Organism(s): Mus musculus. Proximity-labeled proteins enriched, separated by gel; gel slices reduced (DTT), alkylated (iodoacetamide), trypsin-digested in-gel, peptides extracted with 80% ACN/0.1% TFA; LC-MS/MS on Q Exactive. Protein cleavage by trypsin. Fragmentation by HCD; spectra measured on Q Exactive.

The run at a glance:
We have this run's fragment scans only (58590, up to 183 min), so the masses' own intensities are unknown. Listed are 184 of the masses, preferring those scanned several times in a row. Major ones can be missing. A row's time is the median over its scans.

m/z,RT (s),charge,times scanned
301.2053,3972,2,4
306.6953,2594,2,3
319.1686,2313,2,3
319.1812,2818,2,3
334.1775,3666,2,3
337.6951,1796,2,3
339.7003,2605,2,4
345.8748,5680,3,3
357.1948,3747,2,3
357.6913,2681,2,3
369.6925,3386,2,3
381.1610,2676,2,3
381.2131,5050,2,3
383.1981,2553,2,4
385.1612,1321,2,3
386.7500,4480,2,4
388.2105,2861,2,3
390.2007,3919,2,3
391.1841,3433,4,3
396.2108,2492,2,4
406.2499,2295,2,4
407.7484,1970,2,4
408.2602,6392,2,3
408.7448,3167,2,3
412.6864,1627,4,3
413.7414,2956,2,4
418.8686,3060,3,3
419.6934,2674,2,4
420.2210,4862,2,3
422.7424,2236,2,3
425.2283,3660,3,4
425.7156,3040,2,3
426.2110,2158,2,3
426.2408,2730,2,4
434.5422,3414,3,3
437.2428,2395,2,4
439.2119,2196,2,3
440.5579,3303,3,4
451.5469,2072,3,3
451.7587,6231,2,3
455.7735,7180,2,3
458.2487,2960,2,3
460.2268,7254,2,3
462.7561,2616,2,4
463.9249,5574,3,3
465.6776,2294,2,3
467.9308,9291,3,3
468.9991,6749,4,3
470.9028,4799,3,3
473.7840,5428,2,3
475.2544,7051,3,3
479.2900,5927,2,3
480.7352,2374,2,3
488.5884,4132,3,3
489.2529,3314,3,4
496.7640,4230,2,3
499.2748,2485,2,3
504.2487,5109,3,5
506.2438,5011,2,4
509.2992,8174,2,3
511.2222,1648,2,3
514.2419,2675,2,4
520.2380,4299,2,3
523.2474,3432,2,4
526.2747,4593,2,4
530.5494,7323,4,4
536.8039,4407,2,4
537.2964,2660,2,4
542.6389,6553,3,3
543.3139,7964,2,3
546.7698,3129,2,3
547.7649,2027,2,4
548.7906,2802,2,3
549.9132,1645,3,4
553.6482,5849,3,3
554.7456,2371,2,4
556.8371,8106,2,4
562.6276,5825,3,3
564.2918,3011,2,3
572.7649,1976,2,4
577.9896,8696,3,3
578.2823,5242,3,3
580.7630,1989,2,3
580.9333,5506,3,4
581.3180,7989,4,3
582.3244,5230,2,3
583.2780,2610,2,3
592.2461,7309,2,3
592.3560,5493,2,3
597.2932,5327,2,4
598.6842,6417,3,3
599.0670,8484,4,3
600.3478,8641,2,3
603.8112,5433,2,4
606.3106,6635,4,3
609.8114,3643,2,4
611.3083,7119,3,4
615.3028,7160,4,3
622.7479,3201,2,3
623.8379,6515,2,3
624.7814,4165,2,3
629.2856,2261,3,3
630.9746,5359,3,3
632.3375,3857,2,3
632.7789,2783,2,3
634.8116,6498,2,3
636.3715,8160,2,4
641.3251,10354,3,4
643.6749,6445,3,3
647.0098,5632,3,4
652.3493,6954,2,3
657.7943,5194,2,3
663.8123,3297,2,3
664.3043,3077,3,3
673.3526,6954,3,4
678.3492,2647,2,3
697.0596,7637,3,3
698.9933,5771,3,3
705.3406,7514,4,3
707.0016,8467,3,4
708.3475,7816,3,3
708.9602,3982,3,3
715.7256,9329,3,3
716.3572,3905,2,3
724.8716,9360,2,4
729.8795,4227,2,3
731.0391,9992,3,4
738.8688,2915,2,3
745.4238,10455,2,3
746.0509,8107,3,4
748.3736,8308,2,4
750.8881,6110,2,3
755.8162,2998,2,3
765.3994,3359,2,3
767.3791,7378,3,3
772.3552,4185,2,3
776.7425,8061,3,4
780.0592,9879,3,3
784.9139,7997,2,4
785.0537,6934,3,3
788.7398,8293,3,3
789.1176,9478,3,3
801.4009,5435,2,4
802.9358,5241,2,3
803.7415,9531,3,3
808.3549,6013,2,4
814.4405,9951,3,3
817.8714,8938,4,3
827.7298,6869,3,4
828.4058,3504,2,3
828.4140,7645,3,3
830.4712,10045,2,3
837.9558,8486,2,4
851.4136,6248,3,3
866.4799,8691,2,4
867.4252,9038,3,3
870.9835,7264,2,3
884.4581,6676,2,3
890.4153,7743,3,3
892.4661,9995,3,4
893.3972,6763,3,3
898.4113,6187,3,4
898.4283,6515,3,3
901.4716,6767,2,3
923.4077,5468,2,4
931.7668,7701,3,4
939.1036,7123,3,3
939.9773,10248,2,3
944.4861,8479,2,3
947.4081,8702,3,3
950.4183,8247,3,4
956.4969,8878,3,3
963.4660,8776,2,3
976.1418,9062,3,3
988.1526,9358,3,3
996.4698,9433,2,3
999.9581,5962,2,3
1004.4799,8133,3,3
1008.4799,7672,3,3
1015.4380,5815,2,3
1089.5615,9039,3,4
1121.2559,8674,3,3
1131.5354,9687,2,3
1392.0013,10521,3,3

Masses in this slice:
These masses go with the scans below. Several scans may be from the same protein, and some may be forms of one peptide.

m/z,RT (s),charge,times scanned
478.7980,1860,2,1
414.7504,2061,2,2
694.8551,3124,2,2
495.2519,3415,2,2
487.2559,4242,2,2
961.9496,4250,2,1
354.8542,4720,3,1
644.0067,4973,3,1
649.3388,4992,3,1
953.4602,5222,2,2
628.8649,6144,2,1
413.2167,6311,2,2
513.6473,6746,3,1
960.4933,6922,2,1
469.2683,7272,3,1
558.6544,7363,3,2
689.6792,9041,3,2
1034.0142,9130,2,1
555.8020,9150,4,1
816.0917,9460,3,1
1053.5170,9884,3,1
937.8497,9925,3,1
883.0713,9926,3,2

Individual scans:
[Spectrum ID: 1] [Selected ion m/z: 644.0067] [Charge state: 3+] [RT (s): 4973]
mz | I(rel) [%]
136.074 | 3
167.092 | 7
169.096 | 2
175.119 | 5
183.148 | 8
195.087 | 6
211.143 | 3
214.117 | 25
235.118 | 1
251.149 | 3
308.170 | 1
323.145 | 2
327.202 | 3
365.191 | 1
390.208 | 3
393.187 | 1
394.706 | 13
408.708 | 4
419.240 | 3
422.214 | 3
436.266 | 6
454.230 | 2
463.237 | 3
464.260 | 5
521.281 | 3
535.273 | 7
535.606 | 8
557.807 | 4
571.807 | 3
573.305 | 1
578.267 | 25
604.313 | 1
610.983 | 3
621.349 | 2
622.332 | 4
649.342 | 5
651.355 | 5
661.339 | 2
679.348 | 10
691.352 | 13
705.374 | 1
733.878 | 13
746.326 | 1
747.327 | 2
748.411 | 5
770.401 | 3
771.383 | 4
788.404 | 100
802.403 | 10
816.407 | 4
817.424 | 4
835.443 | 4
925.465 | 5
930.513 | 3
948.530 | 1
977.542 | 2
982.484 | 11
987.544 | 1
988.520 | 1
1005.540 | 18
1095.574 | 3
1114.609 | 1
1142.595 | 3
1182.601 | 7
Annotated peaks: y8 at 788.404 | y6 at 578.267 | b2 at 214.117 | b11 at 1005.540 | y7 at 691.352 | y8²⁺ at 394.706 | y16²⁺ at 733.878 | y10 at 982.484 | y17²⁺ at 802.403 | int PI-CO at 183.148 | y17³⁺+i at 535.606 | int HG-CO at 167.092 | y17³⁺ at 535.273 | y12 at 1182.601 | a4 at 436.266 | int HG at 195.087 | b7 at 649.342 | b8 at 748.411 | b4 at 464.260 | y1 at 175.119 | y9 at 925.465 | y8-NH3 at 771.383 | b9-H2O at 817.424 | b9 at 835.443 | y11 at 1095.574 | int PI at 211.143 | int IH at 251.149 | y9²⁺ at 463.237 | y8-H2O at 770.401 | y19³⁺ at 610.983 | b12²⁺ at 571.807 | b3 at 327.202 | y4 at 390.208 | int NIHG at 422.214 | b5 at 521.281 | b10-H2O at 930.513 | b12 at 1142.595 | int HGGA at 323.145 | y9-H2O²⁺ at 454.230 | int NIH at 365.191 | b15²⁺ at 705.374 | a12 at 1114.609 | int IHG at 308.170 | b11-H2O at 987.544 | b10 at 948.530 | b11-NH3 at 988.520 | int HP at 235.118
Putative peptide: VNIHGGAVSLGHPIGMSGAR
Match confidence: confident
Source protein: Acetyl-CoA acetyltransferase, mitochondrial (Acat1, Q8QZT1)

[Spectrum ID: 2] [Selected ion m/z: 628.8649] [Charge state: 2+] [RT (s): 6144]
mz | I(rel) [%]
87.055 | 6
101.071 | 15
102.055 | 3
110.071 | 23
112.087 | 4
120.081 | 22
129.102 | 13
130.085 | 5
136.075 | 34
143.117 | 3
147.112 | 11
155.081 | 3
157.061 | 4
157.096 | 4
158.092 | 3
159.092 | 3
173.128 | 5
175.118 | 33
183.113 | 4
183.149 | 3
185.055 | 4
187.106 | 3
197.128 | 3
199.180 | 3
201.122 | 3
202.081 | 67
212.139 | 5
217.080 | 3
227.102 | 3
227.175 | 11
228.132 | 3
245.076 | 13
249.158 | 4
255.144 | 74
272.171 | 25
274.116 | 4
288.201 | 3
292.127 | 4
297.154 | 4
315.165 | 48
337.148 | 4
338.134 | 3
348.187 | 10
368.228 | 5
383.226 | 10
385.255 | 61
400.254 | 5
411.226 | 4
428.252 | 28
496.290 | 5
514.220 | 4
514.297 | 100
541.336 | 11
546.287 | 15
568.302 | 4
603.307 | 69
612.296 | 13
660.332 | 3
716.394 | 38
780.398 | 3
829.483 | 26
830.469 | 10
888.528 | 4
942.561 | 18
Annotated peaks: y7 at 603.307 | b2 at 202.081 | b3 at 315.165 | y8 at 716.394 | b4 at 428.252 | y9 at 829.483 | y10 at 942.561 | y6 at 546.287 | y1-H2O at 129.102 | y1 at 147.112 | b5 at 541.336 | y4 at 348.187 | N immonium at 87.055 | a4 at 400.254 | y1-NH3 at 130.085 | b4-NH3 at 411.226 | b3-H2O at 297.154 | b2-NH3 at 185.055 | y2-NH3 at 187.106
Putative peptide: SNILLLGPTGSGK
Match confidence: confident
Source protein: ATP-dependent clpX-like chaperone, mitochondrial (Clpx, Q9JHS4)

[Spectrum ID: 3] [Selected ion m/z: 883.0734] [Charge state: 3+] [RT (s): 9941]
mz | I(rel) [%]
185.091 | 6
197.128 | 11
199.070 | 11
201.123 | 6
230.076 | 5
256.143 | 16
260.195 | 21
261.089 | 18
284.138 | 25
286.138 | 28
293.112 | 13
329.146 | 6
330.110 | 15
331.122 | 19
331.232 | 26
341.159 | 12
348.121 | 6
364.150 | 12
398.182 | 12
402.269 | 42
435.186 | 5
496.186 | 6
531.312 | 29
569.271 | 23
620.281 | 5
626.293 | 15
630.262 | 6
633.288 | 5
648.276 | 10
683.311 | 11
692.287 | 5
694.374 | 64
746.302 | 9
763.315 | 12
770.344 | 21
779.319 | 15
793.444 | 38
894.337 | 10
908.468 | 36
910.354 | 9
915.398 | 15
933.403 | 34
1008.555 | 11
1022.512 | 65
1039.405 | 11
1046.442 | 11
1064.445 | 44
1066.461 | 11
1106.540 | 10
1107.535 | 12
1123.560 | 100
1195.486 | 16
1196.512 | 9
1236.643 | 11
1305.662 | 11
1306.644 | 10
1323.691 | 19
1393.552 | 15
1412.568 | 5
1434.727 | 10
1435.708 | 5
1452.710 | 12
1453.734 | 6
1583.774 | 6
Annotated peaks: y10 at 1123.560 | y9 at 1022.512 | y6 at 694.374 | b10 at 1064.445 | y4 at 402.269 | y7 at 793.444 | y8 at 908.468 | b9 at 933.403 | y5 at 531.312 | b3 at 286.138 | y3 at 331.232 | int PW at 284.138 | b5 at 569.271 | y2 at 260.195 | b8 at 770.344 | int TND at 331.122 | int ME at 261.089 | int PW-CO at 256.143 | b11 at 1195.486 | b13-H2O at 1393.552 | int MES-H2O at 330.110 | b6 at 626.293 | b9-H2O at 915.398 | int YE at 293.112 | y10-NH3+i at 1107.535 | y13 at 1452.710 | int PWGG at 398.182 | int YEA at 364.150 | int PWG at 341.159 | b10-H2O at 1046.442 | y11 at 1236.643 | y12-H2O at 1305.662 | b7 at 683.311 | int PWGGSY at 648.276 | y12-NH3 at 1306.644 | y10-NH3 at 1106.540 | int SL at 201.123 | y14 at 1583.774 | int MES at 348.121 | int NDV at 329.146 | int YEAA at 435.186 | int ND at 230.076
Putative peptide: VADPWGGSYMMESLTNDVYEAALK
Match confidence: confident
Source protein: Methylmalonyl-CoA mutase, mitochondrial (Mmut, P16332)

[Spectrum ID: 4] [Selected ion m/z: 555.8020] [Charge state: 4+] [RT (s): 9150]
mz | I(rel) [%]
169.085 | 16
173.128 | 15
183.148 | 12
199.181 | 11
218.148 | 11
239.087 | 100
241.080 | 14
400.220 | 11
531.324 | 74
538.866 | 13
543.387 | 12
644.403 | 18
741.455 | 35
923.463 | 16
Annotated peaks: a2 at 173.128 | y10²⁺ at 538.866 | y5 at 543.387 | b4 at 400.220 | y2 at 218.148
Putative peptide: ISQAEEDDQQLLGHLLLVAK
Match confidence: possible
Source protein: Adenosine 5'-monophosphoramidase HINT2 (Hint2, Q9D0S9), if the peptide is right

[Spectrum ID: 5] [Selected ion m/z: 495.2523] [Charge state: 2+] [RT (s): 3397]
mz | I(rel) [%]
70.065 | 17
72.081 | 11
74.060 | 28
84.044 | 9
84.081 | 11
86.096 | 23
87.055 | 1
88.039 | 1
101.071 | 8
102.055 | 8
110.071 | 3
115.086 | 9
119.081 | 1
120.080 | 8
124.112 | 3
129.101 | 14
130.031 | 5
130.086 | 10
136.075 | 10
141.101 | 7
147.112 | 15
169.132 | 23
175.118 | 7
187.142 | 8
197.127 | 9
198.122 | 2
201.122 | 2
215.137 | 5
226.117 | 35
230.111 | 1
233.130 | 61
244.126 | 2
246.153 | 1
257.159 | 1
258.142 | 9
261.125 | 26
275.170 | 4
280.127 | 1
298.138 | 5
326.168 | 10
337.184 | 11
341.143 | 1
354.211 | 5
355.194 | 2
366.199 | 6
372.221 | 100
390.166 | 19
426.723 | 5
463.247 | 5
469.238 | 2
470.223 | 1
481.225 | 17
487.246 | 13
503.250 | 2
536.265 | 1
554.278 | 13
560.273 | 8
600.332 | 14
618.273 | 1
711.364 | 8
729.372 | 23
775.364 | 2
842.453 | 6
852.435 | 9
Annotated peaks: y3 at 372.221 | a2 at 233.130 | int PQ at 226.117 | b2 at 261.125 | L/I immonium at 86.096 | y6 at 729.372 | b3 at 390.166 | P immonium at 70.065 | y1 at 147.112 | y1-H2O at 129.101 | y5 at 600.332 | b5-CH4SO at 554.278 | y4 at 487.246 | K-NH3 immonium at 84.081 | y1-NH3 at 130.086 | b3-CH4SO at 326.168 | E-H2O immonium at 84.044 | b2-CH4SO at 197.127 | y2-NH3 at 258.142 | E immonium at 102.055 | Q immonium at 101.071 | y6-H2O at 711.364 | y7 at 842.453 | precursor-CH4SO²⁺ at 463.247 | y3-H2O at 354.211 | y2 at 275.170 | int PQ-CO at 198.122 | y3-NH3 at 355.194 | b4 at 503.250 | y4-H2O at 469.238 | y4²⁺ at 244.126 | b5 at 618.273 | int DPQ at 341.143 | y2-H2O at 257.159 | D immonium at 88.039 | y4-NH3 at 470.223
Putative peptide: M(+15.99)LEIDPQK
Match confidence: confident
Source protein: Acetyl-CoA acetyltransferase, mitochondrial (Acat1, Q8QZT1)

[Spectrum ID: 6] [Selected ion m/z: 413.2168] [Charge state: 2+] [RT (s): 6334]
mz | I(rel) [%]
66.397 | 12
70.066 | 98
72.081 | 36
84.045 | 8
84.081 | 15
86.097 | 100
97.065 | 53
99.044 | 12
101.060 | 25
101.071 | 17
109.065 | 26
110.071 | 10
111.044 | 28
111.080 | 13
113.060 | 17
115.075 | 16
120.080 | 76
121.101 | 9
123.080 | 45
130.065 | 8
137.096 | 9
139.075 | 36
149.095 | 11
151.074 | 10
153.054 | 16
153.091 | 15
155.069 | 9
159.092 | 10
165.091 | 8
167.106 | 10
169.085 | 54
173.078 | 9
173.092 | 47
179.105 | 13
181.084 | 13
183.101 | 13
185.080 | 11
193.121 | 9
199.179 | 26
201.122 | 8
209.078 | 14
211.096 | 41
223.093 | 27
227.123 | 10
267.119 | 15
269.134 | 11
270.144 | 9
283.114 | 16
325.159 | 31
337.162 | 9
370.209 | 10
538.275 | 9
Annotated peaks: L/I immonium at 86.097 | P immonium at 70.066 | y2 at 173.092 | a1 at 101.071 | W immonium at 159.092 | b3 at 370.209 | y3 at 270.144 | b4-H2O at 538.275 | Q-NH3 immonium at 84.045
Putative peptide: QLQWPPG
Match confidence: likely
Source protein: Adenosine 5'-monophosphoramidase HINT2 (Hint2, Q9D0S9), if the peptide is right

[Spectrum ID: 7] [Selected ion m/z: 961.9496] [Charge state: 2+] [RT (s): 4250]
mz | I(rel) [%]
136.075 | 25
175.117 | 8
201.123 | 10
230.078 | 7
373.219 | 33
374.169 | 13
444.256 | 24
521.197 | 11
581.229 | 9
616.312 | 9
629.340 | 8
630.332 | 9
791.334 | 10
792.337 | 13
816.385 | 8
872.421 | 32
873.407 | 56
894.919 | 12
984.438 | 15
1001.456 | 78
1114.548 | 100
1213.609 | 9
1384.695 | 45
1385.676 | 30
Annotated peaks: y11 at 1114.548 | y10 at 1001.456 | y9 at 873.407 | y14 at 1384.695 | y3 at 373.219 | Y immonium at 136.075 | y4 at 444.256 | y10-NH3 at 984.438 | b7-NH3 at 792.337 | b3-H2O at 374.169 | b4-H2O at 521.197 | a2 at 201.123 | b7-H2O at 791.334 | y12 at 1213.609 | y6 at 630.332 | y1 at 175.117 | y8 at 816.385
Putative peptide: EVYM(+15.99)GNVIQGGEGQ(+0.98)APTR
Match confidence: probable
Source protein: Acetyl-CoA acetyltransferase, mitochondrial (Acat1, Q8QZT1)

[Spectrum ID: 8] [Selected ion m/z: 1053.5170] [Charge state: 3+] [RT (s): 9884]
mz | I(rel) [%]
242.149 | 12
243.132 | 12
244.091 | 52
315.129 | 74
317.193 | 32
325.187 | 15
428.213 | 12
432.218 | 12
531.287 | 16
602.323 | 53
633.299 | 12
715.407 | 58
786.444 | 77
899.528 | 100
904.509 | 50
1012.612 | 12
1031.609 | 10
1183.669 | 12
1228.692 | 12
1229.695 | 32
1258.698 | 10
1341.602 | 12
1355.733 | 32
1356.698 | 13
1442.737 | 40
Annotated peaks: y9 at 899.528 | y8 at 786.444 | y7 at 715.407 | y6 at 602.323 | y14 at 1355.733 | y3 at 317.193 | y5 at 531.287 | y10 at 1012.612 | y4 at 432.218 | y12 at 1183.669
Putative peptide: QALAEQC(+57.02)LSALTQC(+57.02)AASGDGNILALAVDAAR
Match confidence: probable
Source protein: Methylmalonyl-CoA mutase, mitochondrial (Mmut, P16332)

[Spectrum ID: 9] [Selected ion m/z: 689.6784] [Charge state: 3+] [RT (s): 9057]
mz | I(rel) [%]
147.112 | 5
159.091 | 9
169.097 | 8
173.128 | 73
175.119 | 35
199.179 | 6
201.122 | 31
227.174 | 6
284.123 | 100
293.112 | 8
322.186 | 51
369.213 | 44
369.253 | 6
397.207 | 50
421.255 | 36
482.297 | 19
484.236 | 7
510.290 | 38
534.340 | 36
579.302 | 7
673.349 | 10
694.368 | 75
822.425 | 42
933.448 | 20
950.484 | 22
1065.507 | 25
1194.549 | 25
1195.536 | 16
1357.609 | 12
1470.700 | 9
Annotated peaks: int PAD at 284.123 | y5 at 694.368 | a2 at 173.128 | y2 at 322.186 | int LPAD at 397.207 | b4 at 369.213 | y6 at 822.425 | int PADIL at 510.290 | y4 at 534.340 | y3 at 421.255 | y1 at 175.119 | b2 at 201.122 | y8 at 1065.507 | y9 at 1194.549 | y7 at 950.484 | y7-NH3 at 933.448 | y10 at 1357.609 | int PADILY at 673.349 | y11 at 1470.700 | int PA at 169.097 | int YE at 293.112 | b5 at 484.236 | int IL-CO at 199.179 | int IL at 227.174
Putative peptide: SLPADILYEDQQC(+57.02)LVFR
Match confidence: confident
Source protein: Adenosine 5'-monophosphoramidase HINT2 (Hint2, Q9D0S9)

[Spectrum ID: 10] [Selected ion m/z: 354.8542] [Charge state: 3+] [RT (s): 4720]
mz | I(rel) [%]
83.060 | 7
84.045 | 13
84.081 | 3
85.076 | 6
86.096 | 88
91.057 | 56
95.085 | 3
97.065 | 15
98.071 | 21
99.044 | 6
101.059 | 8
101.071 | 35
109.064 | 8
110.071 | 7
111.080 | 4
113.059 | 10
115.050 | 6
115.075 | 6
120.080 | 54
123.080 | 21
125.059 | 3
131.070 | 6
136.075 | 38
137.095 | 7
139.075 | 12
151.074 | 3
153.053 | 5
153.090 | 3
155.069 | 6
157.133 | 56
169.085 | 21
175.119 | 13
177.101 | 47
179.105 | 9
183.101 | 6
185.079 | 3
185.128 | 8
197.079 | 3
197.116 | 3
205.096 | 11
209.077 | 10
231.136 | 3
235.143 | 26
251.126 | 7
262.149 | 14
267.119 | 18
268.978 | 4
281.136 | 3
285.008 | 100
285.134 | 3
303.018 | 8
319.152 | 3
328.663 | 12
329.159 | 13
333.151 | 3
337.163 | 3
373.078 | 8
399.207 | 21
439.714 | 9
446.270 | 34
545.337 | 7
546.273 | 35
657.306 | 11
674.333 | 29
Annotated peaks: L/I immonium at 86.096 | a2 at 157.133 | F immonium at 120.080 | Q immonium at 101.071 | y4 at 546.273 | y5 at 674.333 | y3 at 399.207 | y2 at 262.149 | y5-NH3²⁺ at 329.159 | y1 at 175.119 | Q-NH3 immonium at 84.045 | y5-H2O²⁺ at 328.663 | y5-NH3 at 657.306 | y7²⁺ at 439.714 | b2 at 185.128 | H immonium at 110.071 | int GFQ at 333.151
Putative peptide: ALGFQFHSR
Match confidence: confident
Source protein: Mitochondrial import inner membrane translocase subunit TIM44 (Timm44, O35857)

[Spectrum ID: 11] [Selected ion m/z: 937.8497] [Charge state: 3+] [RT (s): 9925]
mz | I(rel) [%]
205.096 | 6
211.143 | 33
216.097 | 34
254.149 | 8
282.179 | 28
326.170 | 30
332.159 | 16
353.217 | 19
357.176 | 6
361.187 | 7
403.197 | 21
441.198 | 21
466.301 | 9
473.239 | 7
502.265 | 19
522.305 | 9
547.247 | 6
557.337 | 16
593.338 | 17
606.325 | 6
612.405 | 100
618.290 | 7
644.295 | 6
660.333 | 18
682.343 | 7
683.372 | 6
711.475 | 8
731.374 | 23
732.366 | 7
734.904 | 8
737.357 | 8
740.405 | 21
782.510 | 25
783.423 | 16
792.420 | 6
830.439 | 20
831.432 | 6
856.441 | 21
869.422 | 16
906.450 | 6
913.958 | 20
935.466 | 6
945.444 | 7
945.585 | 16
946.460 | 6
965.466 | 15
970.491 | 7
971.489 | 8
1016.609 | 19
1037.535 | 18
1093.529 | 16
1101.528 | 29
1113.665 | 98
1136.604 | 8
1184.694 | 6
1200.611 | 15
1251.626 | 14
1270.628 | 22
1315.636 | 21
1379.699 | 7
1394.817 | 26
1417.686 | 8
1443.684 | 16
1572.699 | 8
Annotated peaks: y5 at 612.405 | y10 at 1113.665 | int DPI at 326.170 | int PLA at 282.179 | y13 at 1394.817 | y7 at 782.510 | b8 at 731.374 | b13 at 1270.628 | int APAY at 403.197 | int DPID at 441.198 | b9 at 830.439 | int PAYAV at 502.265 | int VPK(+27.99) at 353.217 | y9 at 1016.609 | b7 at 660.333 | int PAY at 332.159 | y10²⁺ at 557.337 | y8 at 945.585 | int PK(+27.99)VL at 466.301 | b14 at 1417.686 | y6 at 711.475 | int PIDF at 473.239 | int AAFA at 361.187 | int DAAV at 357.176 | int PIDFPL at 683.372 | y11 at 1184.694
Putative peptide: IAAFADAAVDPIDFPLAPAYAVPK(+27.99)VLK
Match confidence: unlikely
Next best: IAAFADAAVDPIDFPLAPAYAVPKVLK(+27.99) - unlikely
Too few site-determining ions to place the modification firmly.
Source protein: Acetyl-CoA acetyltransferase, mitochondrial (Acat1, Q8QZT1), if the peptide is right

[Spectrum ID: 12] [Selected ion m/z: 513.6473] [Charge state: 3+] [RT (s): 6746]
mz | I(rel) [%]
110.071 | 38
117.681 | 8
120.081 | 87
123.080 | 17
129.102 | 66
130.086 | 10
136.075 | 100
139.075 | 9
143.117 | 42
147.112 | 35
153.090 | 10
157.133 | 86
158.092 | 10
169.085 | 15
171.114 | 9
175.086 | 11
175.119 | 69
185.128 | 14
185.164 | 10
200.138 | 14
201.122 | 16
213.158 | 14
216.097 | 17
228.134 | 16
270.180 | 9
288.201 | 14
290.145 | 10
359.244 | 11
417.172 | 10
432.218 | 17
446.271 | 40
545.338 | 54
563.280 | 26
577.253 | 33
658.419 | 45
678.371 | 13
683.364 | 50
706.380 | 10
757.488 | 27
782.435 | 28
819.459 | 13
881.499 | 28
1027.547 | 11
Annotated peaks: y1 at 175.119 | y5 at 545.338 | b6 at 683.364 | y6 at 658.419 | y4 at 446.271 | b7 at 782.435 | b8 at 881.499 | y7 at 757.488 | y2 at 288.201 | y3 at 359.244 | y1-NH3 at 158.092
Putative peptide: KPTLNEVVIVSAIR
Match confidence: confident
Source protein: Acetyl-CoA acetyltransferase, mitochondrial (Acat1, Q8QZT1)

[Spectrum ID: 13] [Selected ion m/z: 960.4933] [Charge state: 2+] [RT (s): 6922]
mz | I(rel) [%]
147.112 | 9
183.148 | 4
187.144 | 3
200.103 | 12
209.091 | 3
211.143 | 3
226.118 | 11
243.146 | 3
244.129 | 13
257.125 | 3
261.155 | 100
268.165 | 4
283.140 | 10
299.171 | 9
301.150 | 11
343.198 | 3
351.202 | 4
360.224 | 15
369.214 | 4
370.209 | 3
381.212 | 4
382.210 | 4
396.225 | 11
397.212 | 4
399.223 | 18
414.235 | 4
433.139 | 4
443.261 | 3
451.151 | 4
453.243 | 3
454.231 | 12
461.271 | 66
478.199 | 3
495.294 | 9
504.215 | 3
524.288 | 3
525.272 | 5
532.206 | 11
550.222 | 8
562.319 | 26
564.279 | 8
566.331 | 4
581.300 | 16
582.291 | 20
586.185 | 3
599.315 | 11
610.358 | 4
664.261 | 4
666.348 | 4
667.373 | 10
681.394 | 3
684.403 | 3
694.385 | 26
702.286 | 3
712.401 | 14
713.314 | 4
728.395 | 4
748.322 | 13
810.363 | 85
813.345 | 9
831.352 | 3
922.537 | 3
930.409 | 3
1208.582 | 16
Annotated peaks: y2 at 261.155 | y7 at 810.363 | y4 at 461.271 | b8-H2O at 694.385 | y5 at 562.319 | b7-NH3 at 582.291 | int PIST at 399.223 | y11 at 1208.582 | b7-H2O at 581.300 | y3 at 360.224 | b8 at 712.401 | y2-NH3 at 244.129 | b2 at 200.103 | b5-NH3 at 454.231 | b7 at 599.315 | b4-H2O at 396.225 | b3 at 301.150 | b3-H2O at 283.140 | y1 at 147.112 | int LGAG at 299.171 | b6-NH3 at 525.272 | y6 at 713.314 | int TPC(+47.98)T at 451.151 | int PC(+47.98)TTVN at 664.261 | b4 at 414.235 | int LP-CO at 183.148 | int GLP at 268.165 | b4-NH3 at 397.212 | y3-NH3 at 343.198 | b10 at 922.537 | y2-H2O at 243.146 | a8 at 684.403 | b6-H2O at 524.288 | b5-H2O at 453.243 | int LP at 211.143 | y4-H2O at 443.261
Putative peptide: QATLGAGLPISTPC(+47.98)TTVNK
Match confidence: probable
Source protein: Acetyl-CoA acetyltransferase, mitochondrial (Acat1, Q8QZT1)

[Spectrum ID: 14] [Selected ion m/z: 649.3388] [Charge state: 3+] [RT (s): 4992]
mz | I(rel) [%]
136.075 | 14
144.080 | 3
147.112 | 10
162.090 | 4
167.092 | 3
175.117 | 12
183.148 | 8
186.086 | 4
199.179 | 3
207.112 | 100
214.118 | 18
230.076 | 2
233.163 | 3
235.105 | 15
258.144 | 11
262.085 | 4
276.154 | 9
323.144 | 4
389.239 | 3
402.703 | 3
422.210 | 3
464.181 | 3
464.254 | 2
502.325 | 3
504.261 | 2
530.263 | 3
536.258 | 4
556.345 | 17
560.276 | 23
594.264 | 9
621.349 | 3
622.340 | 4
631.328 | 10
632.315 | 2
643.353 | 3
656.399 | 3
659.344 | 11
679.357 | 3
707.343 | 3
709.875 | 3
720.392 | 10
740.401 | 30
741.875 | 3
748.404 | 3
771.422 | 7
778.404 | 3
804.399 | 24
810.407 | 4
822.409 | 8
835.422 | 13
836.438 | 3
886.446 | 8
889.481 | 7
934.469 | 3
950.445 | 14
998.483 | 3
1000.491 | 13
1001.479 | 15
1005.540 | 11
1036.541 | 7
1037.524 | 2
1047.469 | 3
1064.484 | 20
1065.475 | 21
Against scan 1, the neutral mass is about 16.00 Da heavier. Recurring here: scan 1's b2, b4, b8, b11 and y1. Moved by the same mass, divided by the ion's charge: that scan's y6 to 594.264, y7 to 707.343, y8 to 804.399, y8²⁺ to 402.703, y10 to 998.483.
Annotated peaks: y8-CH4SO at 740.401 | y8 at 804.399 | b2 at 214.118 | y1 at 175.117 | b11 at 1005.540 | int AVS at 258.144 | b7-H2O at 631.328 | y6 at 594.264 | b17²⁺ at 822.409 | b19²⁺ at 886.446 | int HGGA at 323.144 | y17²⁺ at 810.407 | int GGA at 186.086 | y16²⁺ at 741.875 | y16-CH4SO²⁺ at 709.875 | int NIHG at 422.210 | y7-CH4SO at 643.353 | y6-CH4SO at 530.263 | y10 at 998.483 | b8 at 748.404 | y8²⁺ at 402.703 | y7 at 707.343 | y17-CH4SO²⁺ at 778.404 | b7-NH3 at 632.315 | b5-NH3 at 504.261 | b4 at 464.254
Putative peptide: VNIHGGAVSLGHPIGM(+15.99)SGAR
Match confidence: confident
Source protein: Acetyl-CoA acetyltransferase, mitochondrial (Acat1, Q8QZT1)
Further peaks fit a co-eluting peptide: SFNDDAM(+15.99)LIEK, 2+, precursor 649.80. Ions: y1 at 147.112 | b2 at 235.105 | y2 at 276.154 | y3 at 389.239 | y6 at 720.392 | y7 at 835.422 | y8 at 950.445 | y9 at 1064.484

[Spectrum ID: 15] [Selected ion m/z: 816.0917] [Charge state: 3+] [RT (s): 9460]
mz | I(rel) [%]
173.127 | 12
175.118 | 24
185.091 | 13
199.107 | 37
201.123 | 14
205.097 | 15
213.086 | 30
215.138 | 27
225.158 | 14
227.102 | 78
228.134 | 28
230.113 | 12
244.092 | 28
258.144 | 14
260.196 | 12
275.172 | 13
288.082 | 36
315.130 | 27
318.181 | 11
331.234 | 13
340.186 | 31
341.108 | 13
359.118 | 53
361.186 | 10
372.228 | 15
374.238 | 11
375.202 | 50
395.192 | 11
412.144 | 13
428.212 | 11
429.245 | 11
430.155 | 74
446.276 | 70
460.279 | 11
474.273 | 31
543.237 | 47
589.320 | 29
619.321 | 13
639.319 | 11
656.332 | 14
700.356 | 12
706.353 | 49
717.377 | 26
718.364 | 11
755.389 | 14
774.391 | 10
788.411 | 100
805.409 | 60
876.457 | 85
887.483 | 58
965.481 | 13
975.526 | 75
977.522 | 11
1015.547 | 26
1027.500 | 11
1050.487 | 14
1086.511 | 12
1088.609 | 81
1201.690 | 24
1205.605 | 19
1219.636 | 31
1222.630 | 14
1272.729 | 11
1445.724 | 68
Annotated peaks: y7 at 788.411 | a5 at 446.276 | y13 at 1445.724 | y8 at 887.483 | b4 at 375.202 | b5 at 474.273 | y11 at 1219.636 | int PEL at 340.186 | y5 at 589.320 | y9 at 1015.547 | y6 at 717.377 | y3 at 331.234 | b7 at 700.356 | y2 at 260.196 | b3 at 318.181 | y4 at 460.279 | int VAQE at 428.212
Putative peptide: GLFGVPELSTPEGFQVAQEEALK
Match confidence: confident
Source protein: Mitochondrial intermediate peptidase (Mipep, A6H611)

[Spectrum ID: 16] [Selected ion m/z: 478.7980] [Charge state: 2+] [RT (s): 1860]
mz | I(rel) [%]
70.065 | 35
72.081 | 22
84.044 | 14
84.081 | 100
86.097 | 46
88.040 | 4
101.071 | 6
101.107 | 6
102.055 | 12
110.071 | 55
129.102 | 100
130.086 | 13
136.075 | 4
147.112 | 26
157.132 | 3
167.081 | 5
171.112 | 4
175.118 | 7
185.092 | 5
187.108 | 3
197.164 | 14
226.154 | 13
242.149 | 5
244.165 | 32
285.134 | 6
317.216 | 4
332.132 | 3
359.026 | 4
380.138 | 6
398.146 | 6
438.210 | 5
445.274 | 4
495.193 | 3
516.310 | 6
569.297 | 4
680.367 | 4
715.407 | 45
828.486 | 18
Annotated peaks: K-NH3 immonium at 84.081 | y1-H2O at 129.102 | L/I immonium at 86.097 | y7 at 715.407 | y1 at 147.112 | y8 at 828.486 | Q-NH3 immonium at 84.044 | y1-NH3 at 130.086 | y5 at 516.310 | a1 at 101.107 | Q immonium at 101.071 | y3 at 317.216 | y4 at 445.274 | b7-NH3 at 680.367
Putative peptide: KIAQAQGLK
Match confidence: confident
Source protein: Adenosine 5'-monophosphoramidase HINT2 (Hint2, Q9D0S9)

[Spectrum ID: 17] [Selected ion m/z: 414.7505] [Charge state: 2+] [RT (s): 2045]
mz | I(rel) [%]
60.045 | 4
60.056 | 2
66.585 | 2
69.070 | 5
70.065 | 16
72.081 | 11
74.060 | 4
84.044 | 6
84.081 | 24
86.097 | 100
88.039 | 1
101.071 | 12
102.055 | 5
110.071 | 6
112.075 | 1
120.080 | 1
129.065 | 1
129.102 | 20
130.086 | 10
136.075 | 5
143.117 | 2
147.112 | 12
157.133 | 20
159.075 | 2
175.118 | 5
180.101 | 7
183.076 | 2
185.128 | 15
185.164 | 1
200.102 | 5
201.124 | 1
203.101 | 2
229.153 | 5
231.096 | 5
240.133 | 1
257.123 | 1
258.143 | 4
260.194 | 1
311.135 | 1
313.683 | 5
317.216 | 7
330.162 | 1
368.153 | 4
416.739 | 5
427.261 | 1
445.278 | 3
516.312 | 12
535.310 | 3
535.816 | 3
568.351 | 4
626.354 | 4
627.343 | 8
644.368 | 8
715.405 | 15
Against scan 16, the neutral mass is about 128.10 Da lighter. The peaks in common include scan 16's y1, y3, y4, y5 and y7.
Annotated peaks: L/I immonium at 86.097 | K-NH3 immonium at 84.081 | a2 at 157.133 | y1-H2O at 129.102 | b2 at 185.128 | y7 at 715.405 | y5 at 516.312 | Q immonium at 101.071 | y1 at 147.112 | y1-NH3 at 130.086 | y6 at 644.368 | y6-NH3 at 627.343 | y3 at 317.216 | Q-NH3 immonium at 84.044 | int AQ at 200.102 | y4 at 445.278 | int AQG at 257.123 | y4-H2O at 427.261 | y2 at 260.194
Putative peptide: IAQAQGLK
Match confidence: confident
Source protein: Adenosine 5'-monophosphoramidase HINT2 (Hint2, Q9D0S9)

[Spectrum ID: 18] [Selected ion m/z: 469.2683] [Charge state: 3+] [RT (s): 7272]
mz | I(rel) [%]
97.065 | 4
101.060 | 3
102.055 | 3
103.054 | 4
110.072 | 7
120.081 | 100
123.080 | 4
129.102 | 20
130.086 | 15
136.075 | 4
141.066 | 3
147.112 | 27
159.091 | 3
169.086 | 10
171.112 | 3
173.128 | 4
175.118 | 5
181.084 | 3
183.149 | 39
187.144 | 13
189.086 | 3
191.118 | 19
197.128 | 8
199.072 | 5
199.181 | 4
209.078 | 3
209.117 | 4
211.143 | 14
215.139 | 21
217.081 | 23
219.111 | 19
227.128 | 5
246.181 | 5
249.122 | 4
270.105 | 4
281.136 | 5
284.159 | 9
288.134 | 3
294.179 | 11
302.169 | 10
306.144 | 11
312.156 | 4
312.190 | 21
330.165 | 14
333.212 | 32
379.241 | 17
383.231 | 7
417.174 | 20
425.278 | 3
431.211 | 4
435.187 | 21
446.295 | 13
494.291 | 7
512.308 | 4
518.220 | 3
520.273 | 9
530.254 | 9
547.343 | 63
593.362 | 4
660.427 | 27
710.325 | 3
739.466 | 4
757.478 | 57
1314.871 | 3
Annotated peaks: F immonium at 120.081 | y5 at 547.343 | y7 at 757.478 | int PI-CO at 183.149 | y3 at 333.212 | y6 at 660.427 | y1 at 147.112 | int SE at 217.081 | b4 at 435.187 | int ITP at 312.190 | y4-NH3²⁺ at 215.139 | b4-H2O at 417.174 | y1-H2O at 129.102 | a2 at 191.118 | b2 at 219.111 | y7²⁺ at 379.241 | y1-NH3 at 130.086 | int PI at 211.143 | int SEI at 330.165 | y4 at 446.295 | int ITP-H2O at 294.179 | b3 at 306.144 | int TIS at 302.169 | int TIS-H2O at 284.159 | b5-H2O at 530.254 | y2 at 246.181 | int SE-H2O at 199.072 | int SEIT at 431.211 | int SEI-H2O at 312.156 | int PITIS at 512.308 | y7-H2O at 739.466 | E immonium at 102.055 | int SE-CO at 189.086 | b3-H2O at 288.134
Putative peptide: FASEITPITISVK
Match confidence: confident
Source protein: Acetyl-CoA acetyltransferase, mitochondrial (Acat1, Q8QZT1)

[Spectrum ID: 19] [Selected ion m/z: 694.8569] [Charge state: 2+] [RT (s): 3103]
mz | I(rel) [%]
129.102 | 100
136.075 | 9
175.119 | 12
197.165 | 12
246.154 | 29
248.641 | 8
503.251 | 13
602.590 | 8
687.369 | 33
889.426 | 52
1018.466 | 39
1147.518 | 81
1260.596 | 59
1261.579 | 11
Annotated peaks: y10 at 1147.518 | y11 at 1260.596 | y8 at 889.426 | y9 at 1018.466 | y6 at 687.369 | y2 at 246.154 | y4 at 503.251 | y1 at 175.119
Putative peptide: KLEESDALQEAR
Match confidence: confident
Source protein: Mitochondrial import inner membrane translocase subunit TIM44 (Timm44, O35857)

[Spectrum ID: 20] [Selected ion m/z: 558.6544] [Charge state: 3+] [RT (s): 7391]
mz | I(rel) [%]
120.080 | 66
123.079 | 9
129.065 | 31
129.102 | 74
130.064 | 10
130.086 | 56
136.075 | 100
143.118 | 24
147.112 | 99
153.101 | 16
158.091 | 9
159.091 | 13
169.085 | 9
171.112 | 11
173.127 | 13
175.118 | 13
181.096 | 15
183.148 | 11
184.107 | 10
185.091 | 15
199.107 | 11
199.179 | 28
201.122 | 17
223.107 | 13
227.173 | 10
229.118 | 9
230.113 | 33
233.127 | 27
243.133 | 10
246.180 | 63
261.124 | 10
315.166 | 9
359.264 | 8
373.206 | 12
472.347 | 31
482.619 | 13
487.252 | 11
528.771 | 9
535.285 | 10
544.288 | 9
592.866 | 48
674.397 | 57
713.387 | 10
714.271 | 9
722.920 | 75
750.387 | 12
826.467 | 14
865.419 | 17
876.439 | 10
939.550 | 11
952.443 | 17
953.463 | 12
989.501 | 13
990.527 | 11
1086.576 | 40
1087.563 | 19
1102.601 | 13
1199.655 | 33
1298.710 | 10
Annotated peaks: Y immonium at 136.075 | y1 at 147.112 | y13²⁺ at 722.920 | y1-H2O at 129.102 | y2 at 246.180 | y12²⁺ at 674.397 | y1-NH3 at 130.086 | y11²⁺ at 592.866 | b3 at 230.113 | b2 at 129.065 | y4 at 472.347 | int LI-CO at 199.179 | int PY-CO at 233.127 | b11 at 1087.563 | int DL-CO at 201.122 | int TP-H2O at 181.096 | int TP-CO at 171.112 | int TP at 199.107 | b11-H2O²⁺ at 535.285 | int LI at 227.173 | int PY at 261.124 | int LE at 243.133 | int DL at 229.118 | b11²⁺ at 544.288 | y3 at 359.264
Putative peptide: GATPYGGVK(+14.02)LEDLIVK
Match confidence: likely
Next best: GATPYGGVKLE(+14.02)DLIVK - unlikely; GATPYGGVKLED(+14.02)LIVK - unlikely
Too few site-determining ions to place the modification firmly.
Source protein: Acetyl-CoA acetyltransferase, mitochondrial (Acat1, Q8QZT1)

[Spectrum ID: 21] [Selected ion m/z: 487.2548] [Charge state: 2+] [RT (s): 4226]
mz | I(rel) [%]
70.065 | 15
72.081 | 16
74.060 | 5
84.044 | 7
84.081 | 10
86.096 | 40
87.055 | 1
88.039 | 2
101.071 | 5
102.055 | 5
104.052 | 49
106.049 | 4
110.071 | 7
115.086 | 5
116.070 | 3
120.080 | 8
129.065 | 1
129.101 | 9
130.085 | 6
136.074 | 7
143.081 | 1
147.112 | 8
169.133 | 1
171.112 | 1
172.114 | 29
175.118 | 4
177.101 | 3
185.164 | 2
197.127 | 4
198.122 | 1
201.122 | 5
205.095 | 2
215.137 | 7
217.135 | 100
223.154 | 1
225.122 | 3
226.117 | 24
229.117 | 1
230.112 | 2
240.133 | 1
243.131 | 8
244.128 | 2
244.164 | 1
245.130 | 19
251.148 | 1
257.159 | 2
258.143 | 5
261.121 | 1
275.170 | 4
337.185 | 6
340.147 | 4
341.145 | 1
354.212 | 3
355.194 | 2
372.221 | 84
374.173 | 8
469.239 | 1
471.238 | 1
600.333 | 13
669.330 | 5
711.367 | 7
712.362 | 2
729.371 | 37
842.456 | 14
Relative to scan 5, this peptide measures about 16.00 Da lighter. The peaks in common include scan 5's y1, y2, y3, y4²⁺, y5, y6 and y7. Shifted by that mass: scan 5's b2 to 245.130, b3 to 374.173.
Annotated peaks: a2 at 217.135 | y3 at 372.221 | M immonium at 104.052 | L/I immonium at 86.096 | y6 at 729.371 | int PQ at 226.117 | b2 at 245.130 | P immonium at 70.065 | y7 at 842.456 | y5 at 600.333 | K-NH3 immonium at 84.081 | y1-H2O at 129.101 | y1 at 147.112 | int LE at 243.131 | b3 at 374.173 | int LE-CO at 215.137 | y6-H2O at 711.367 | E-H2O immonium at 84.044 | y1-NH3 at 130.085 | int ID-CO at 201.122 | y2-NH3 at 258.143 | Q immonium at 101.071 | E immonium at 102.055 | y2 at 275.170 | int LE-H2O at 225.122 | y3-H2O at 354.212 | y4²⁺ at 244.128 | D immonium at 88.039 | y3-NH3 at 355.194 | y2-H2O at 257.159 | int ID at 229.117 | b4-H2O at 469.239 | int PQ-CO at 198.122 | int DPQ at 341.145
Putative peptide: MLEIDPQK
Match confidence: confident
Source protein: Acetyl-CoA acetyltransferase, mitochondrial (Acat1, Q8QZT1)

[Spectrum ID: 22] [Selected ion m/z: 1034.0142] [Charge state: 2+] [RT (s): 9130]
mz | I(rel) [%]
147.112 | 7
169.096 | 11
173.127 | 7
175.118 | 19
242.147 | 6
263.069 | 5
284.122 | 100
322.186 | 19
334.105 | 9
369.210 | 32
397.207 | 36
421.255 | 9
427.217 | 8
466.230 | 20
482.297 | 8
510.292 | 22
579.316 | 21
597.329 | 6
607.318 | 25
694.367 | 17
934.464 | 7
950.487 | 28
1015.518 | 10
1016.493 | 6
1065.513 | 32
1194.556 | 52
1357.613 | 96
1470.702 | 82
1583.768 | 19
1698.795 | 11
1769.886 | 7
The same neutral mass as scan 9, in a different charge state. The peaks in common include scan 9's y2, y3, y5, y7, y8, y9, y10 and y11.
Annotated peaks: int PAD at 284.122 | y10 at 1357.613 | y11 at 1470.702 | y9 at 1194.556 | int LPAD at 397.207 | y8 at 1065.513 | b4 at 369.210 | y7 at 950.487 | int PADIL at 510.292 | b6-H2O at 579.316 | b5-H2O at 466.230 | y2 at 322.186 | y1 at 175.118 | y12 at 1583.768 | y5 at 694.367 | int PA at 169.096 | y13 at 1698.795 | y3 at 421.255 | a2 at 173.127 | b6 at 597.329
Putative peptide: SLPADILYEDQQC(+57.02)LVFR
Match confidence: confident
Source protein: Adenosine 5'-monophosphoramidase HINT2 (Hint2, Q9D0S9)

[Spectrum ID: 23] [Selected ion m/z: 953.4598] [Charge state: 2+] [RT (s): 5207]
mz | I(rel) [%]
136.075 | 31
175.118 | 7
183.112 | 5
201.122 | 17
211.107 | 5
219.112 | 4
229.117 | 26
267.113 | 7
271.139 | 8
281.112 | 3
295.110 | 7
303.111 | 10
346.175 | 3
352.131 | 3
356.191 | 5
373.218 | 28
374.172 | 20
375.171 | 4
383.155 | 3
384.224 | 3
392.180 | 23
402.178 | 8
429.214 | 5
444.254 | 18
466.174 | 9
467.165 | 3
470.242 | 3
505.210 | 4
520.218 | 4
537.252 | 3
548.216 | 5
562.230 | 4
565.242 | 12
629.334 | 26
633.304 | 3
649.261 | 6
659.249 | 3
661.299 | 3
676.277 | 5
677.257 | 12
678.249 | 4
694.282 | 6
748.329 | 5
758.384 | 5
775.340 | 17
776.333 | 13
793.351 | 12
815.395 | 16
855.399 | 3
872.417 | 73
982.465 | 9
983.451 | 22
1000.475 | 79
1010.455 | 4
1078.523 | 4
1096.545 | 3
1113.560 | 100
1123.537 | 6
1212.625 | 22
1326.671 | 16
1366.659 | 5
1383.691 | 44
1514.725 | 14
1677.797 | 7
Relative to scan 7, the neutral mass is about 16.98 Da lighter. The peaks in common include that scan's y1, y3 and y4.
Annotated peaks: y11 at 1113.560 | y10 at 1000.475 | y9 at 872.417 | y14 at 1383.691 | Y immonium at 136.075 | y3 at 373.218 | y6 at 629.334 | b2 at 229.117 | b3 at 392.180 | y12 at 1212.625 | y10-NH3 at 983.451 | b3-H2O at 374.172 | y4 at 444.254 | a2 at 201.122 | b7-H2O at 775.340 | y8 at 815.395 | y13 at 1326.671 | y15 at 1514.725 | b7 at 793.351 | b6-NH3 at 677.257 | int MGN at 303.111 | y10-H2O at 982.465 | int YMGN at 466.174 | int GNV at 271.139 | int MGNV at 402.178 | int YM at 295.110 | y1 at 175.118 | int YM-CO at 267.113 | y16 at 1677.797 | b6 at 694.282 | y14-NH3 at 1366.659 | b6-H2O at 676.277 | y3-NH3 at 356.191 | b2-H2O at 211.107 | b4-H2O at 505.210 | b5-H2O at 562.230 | y9-NH3 at 855.399 | int YMG at 352.131 | int GNVI at 384.224
Putative peptide: EVYMGNVIQGGEGQAPTR
Match confidence: confident
Source protein: Acetyl-CoA acetyltransferase, mitochondrial (Acat1, Q8QZT1)

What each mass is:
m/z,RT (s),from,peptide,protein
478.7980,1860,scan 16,KIAQAQGLK,Hint2
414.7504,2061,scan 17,IAQAQGLK,Hint2
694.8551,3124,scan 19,KLEESDALQEAR,Timm44
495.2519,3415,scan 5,M(+15.99)LEIDPQK,Acat1
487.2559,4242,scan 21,MLEIDPQK,Acat1
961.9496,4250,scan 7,EVYM(+15.99)GNVIQGGEGQ(+0.98)APTR,Acat1
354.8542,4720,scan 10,ALGFQFHSR,Timm44
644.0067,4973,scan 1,VNIHGGAVSLGHPIGMSGAR,Acat1
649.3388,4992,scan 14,VNIHGGAVSLGHPIGM(+15.99)SGAR,Acat1
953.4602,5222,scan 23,EVYMGNVIQGGEGQAPTR,Acat1
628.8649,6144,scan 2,SNILLLGPTGSGK,Clpx
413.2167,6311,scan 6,QLQWPPG (uncertain),"Hint2, if the peptide is right"
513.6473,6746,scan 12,KPTLNEVVIVSAIR,Acat1
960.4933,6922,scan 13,QATLGAGLPISTPC(+47.98)TTVNK,Acat1
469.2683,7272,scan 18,FASEITPITISVK,Acat1
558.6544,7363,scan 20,GATPYGGVK(+14.02)LEDLIVK (site uncertain),Acat1
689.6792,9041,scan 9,SLPADILYEDQQC(+57.02)LVFR,Hint2
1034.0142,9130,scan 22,SLPADILYEDQQC(+57.02)LVFR,Hint2
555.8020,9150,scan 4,ISQAEEDDQQLLGHLLLVAK (uncertain),"Hint2, if the peptide is right"
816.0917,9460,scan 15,GLFGVPELSTPEGFQVAQEEALK,Mipep
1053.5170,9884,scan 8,QALAEQC(+57.02)LSALTQC(+57.02)AASGDGNILALAVDAAR,Mmut
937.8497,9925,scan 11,IAAFADAAVDPIDFPLAPAYAVPK(+27.99)VLK (only a guess),"Acat1, if the peptide is right"
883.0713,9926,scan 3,VADPWGGSYMMESLTNDVYEAALK,Mmut

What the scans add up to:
- Scans 1, 5, 7, 12, 13, 14, 18, 20, 21 and 23: 7 peptides of Acetyl-CoA acetyltransferase, mitochondrial (Acat1, Q8QZT1). These scans cover residues 33-46, 85-121, 163-178, 228-240 and 363-390 of its 424 residues. Scan 11 may belong here too.
- Scans 3 and 8: 2 peptides of Methylmalonyl-CoA mutase, mitochondrial (Mmut, P16332). These scans cover residues 419-442 and 525-555 of its 748 residues.
- Scans 9, 16, 17 and 22: 3 peptides of Adenosine 5'-monophosphoramidase HINT2 (Hint2, Q9D0S9). These scans cover residues 63-79 and 120-128 of its 163 residues. Scans 4 and 6 may belong here too.
- Scans 10 and 19: 2 peptides of Mitochondrial import inner membrane translocase subunit TIM44 (Timm44, O35857). These scans cover residues 90-101 and 360-368 of its 452 residues.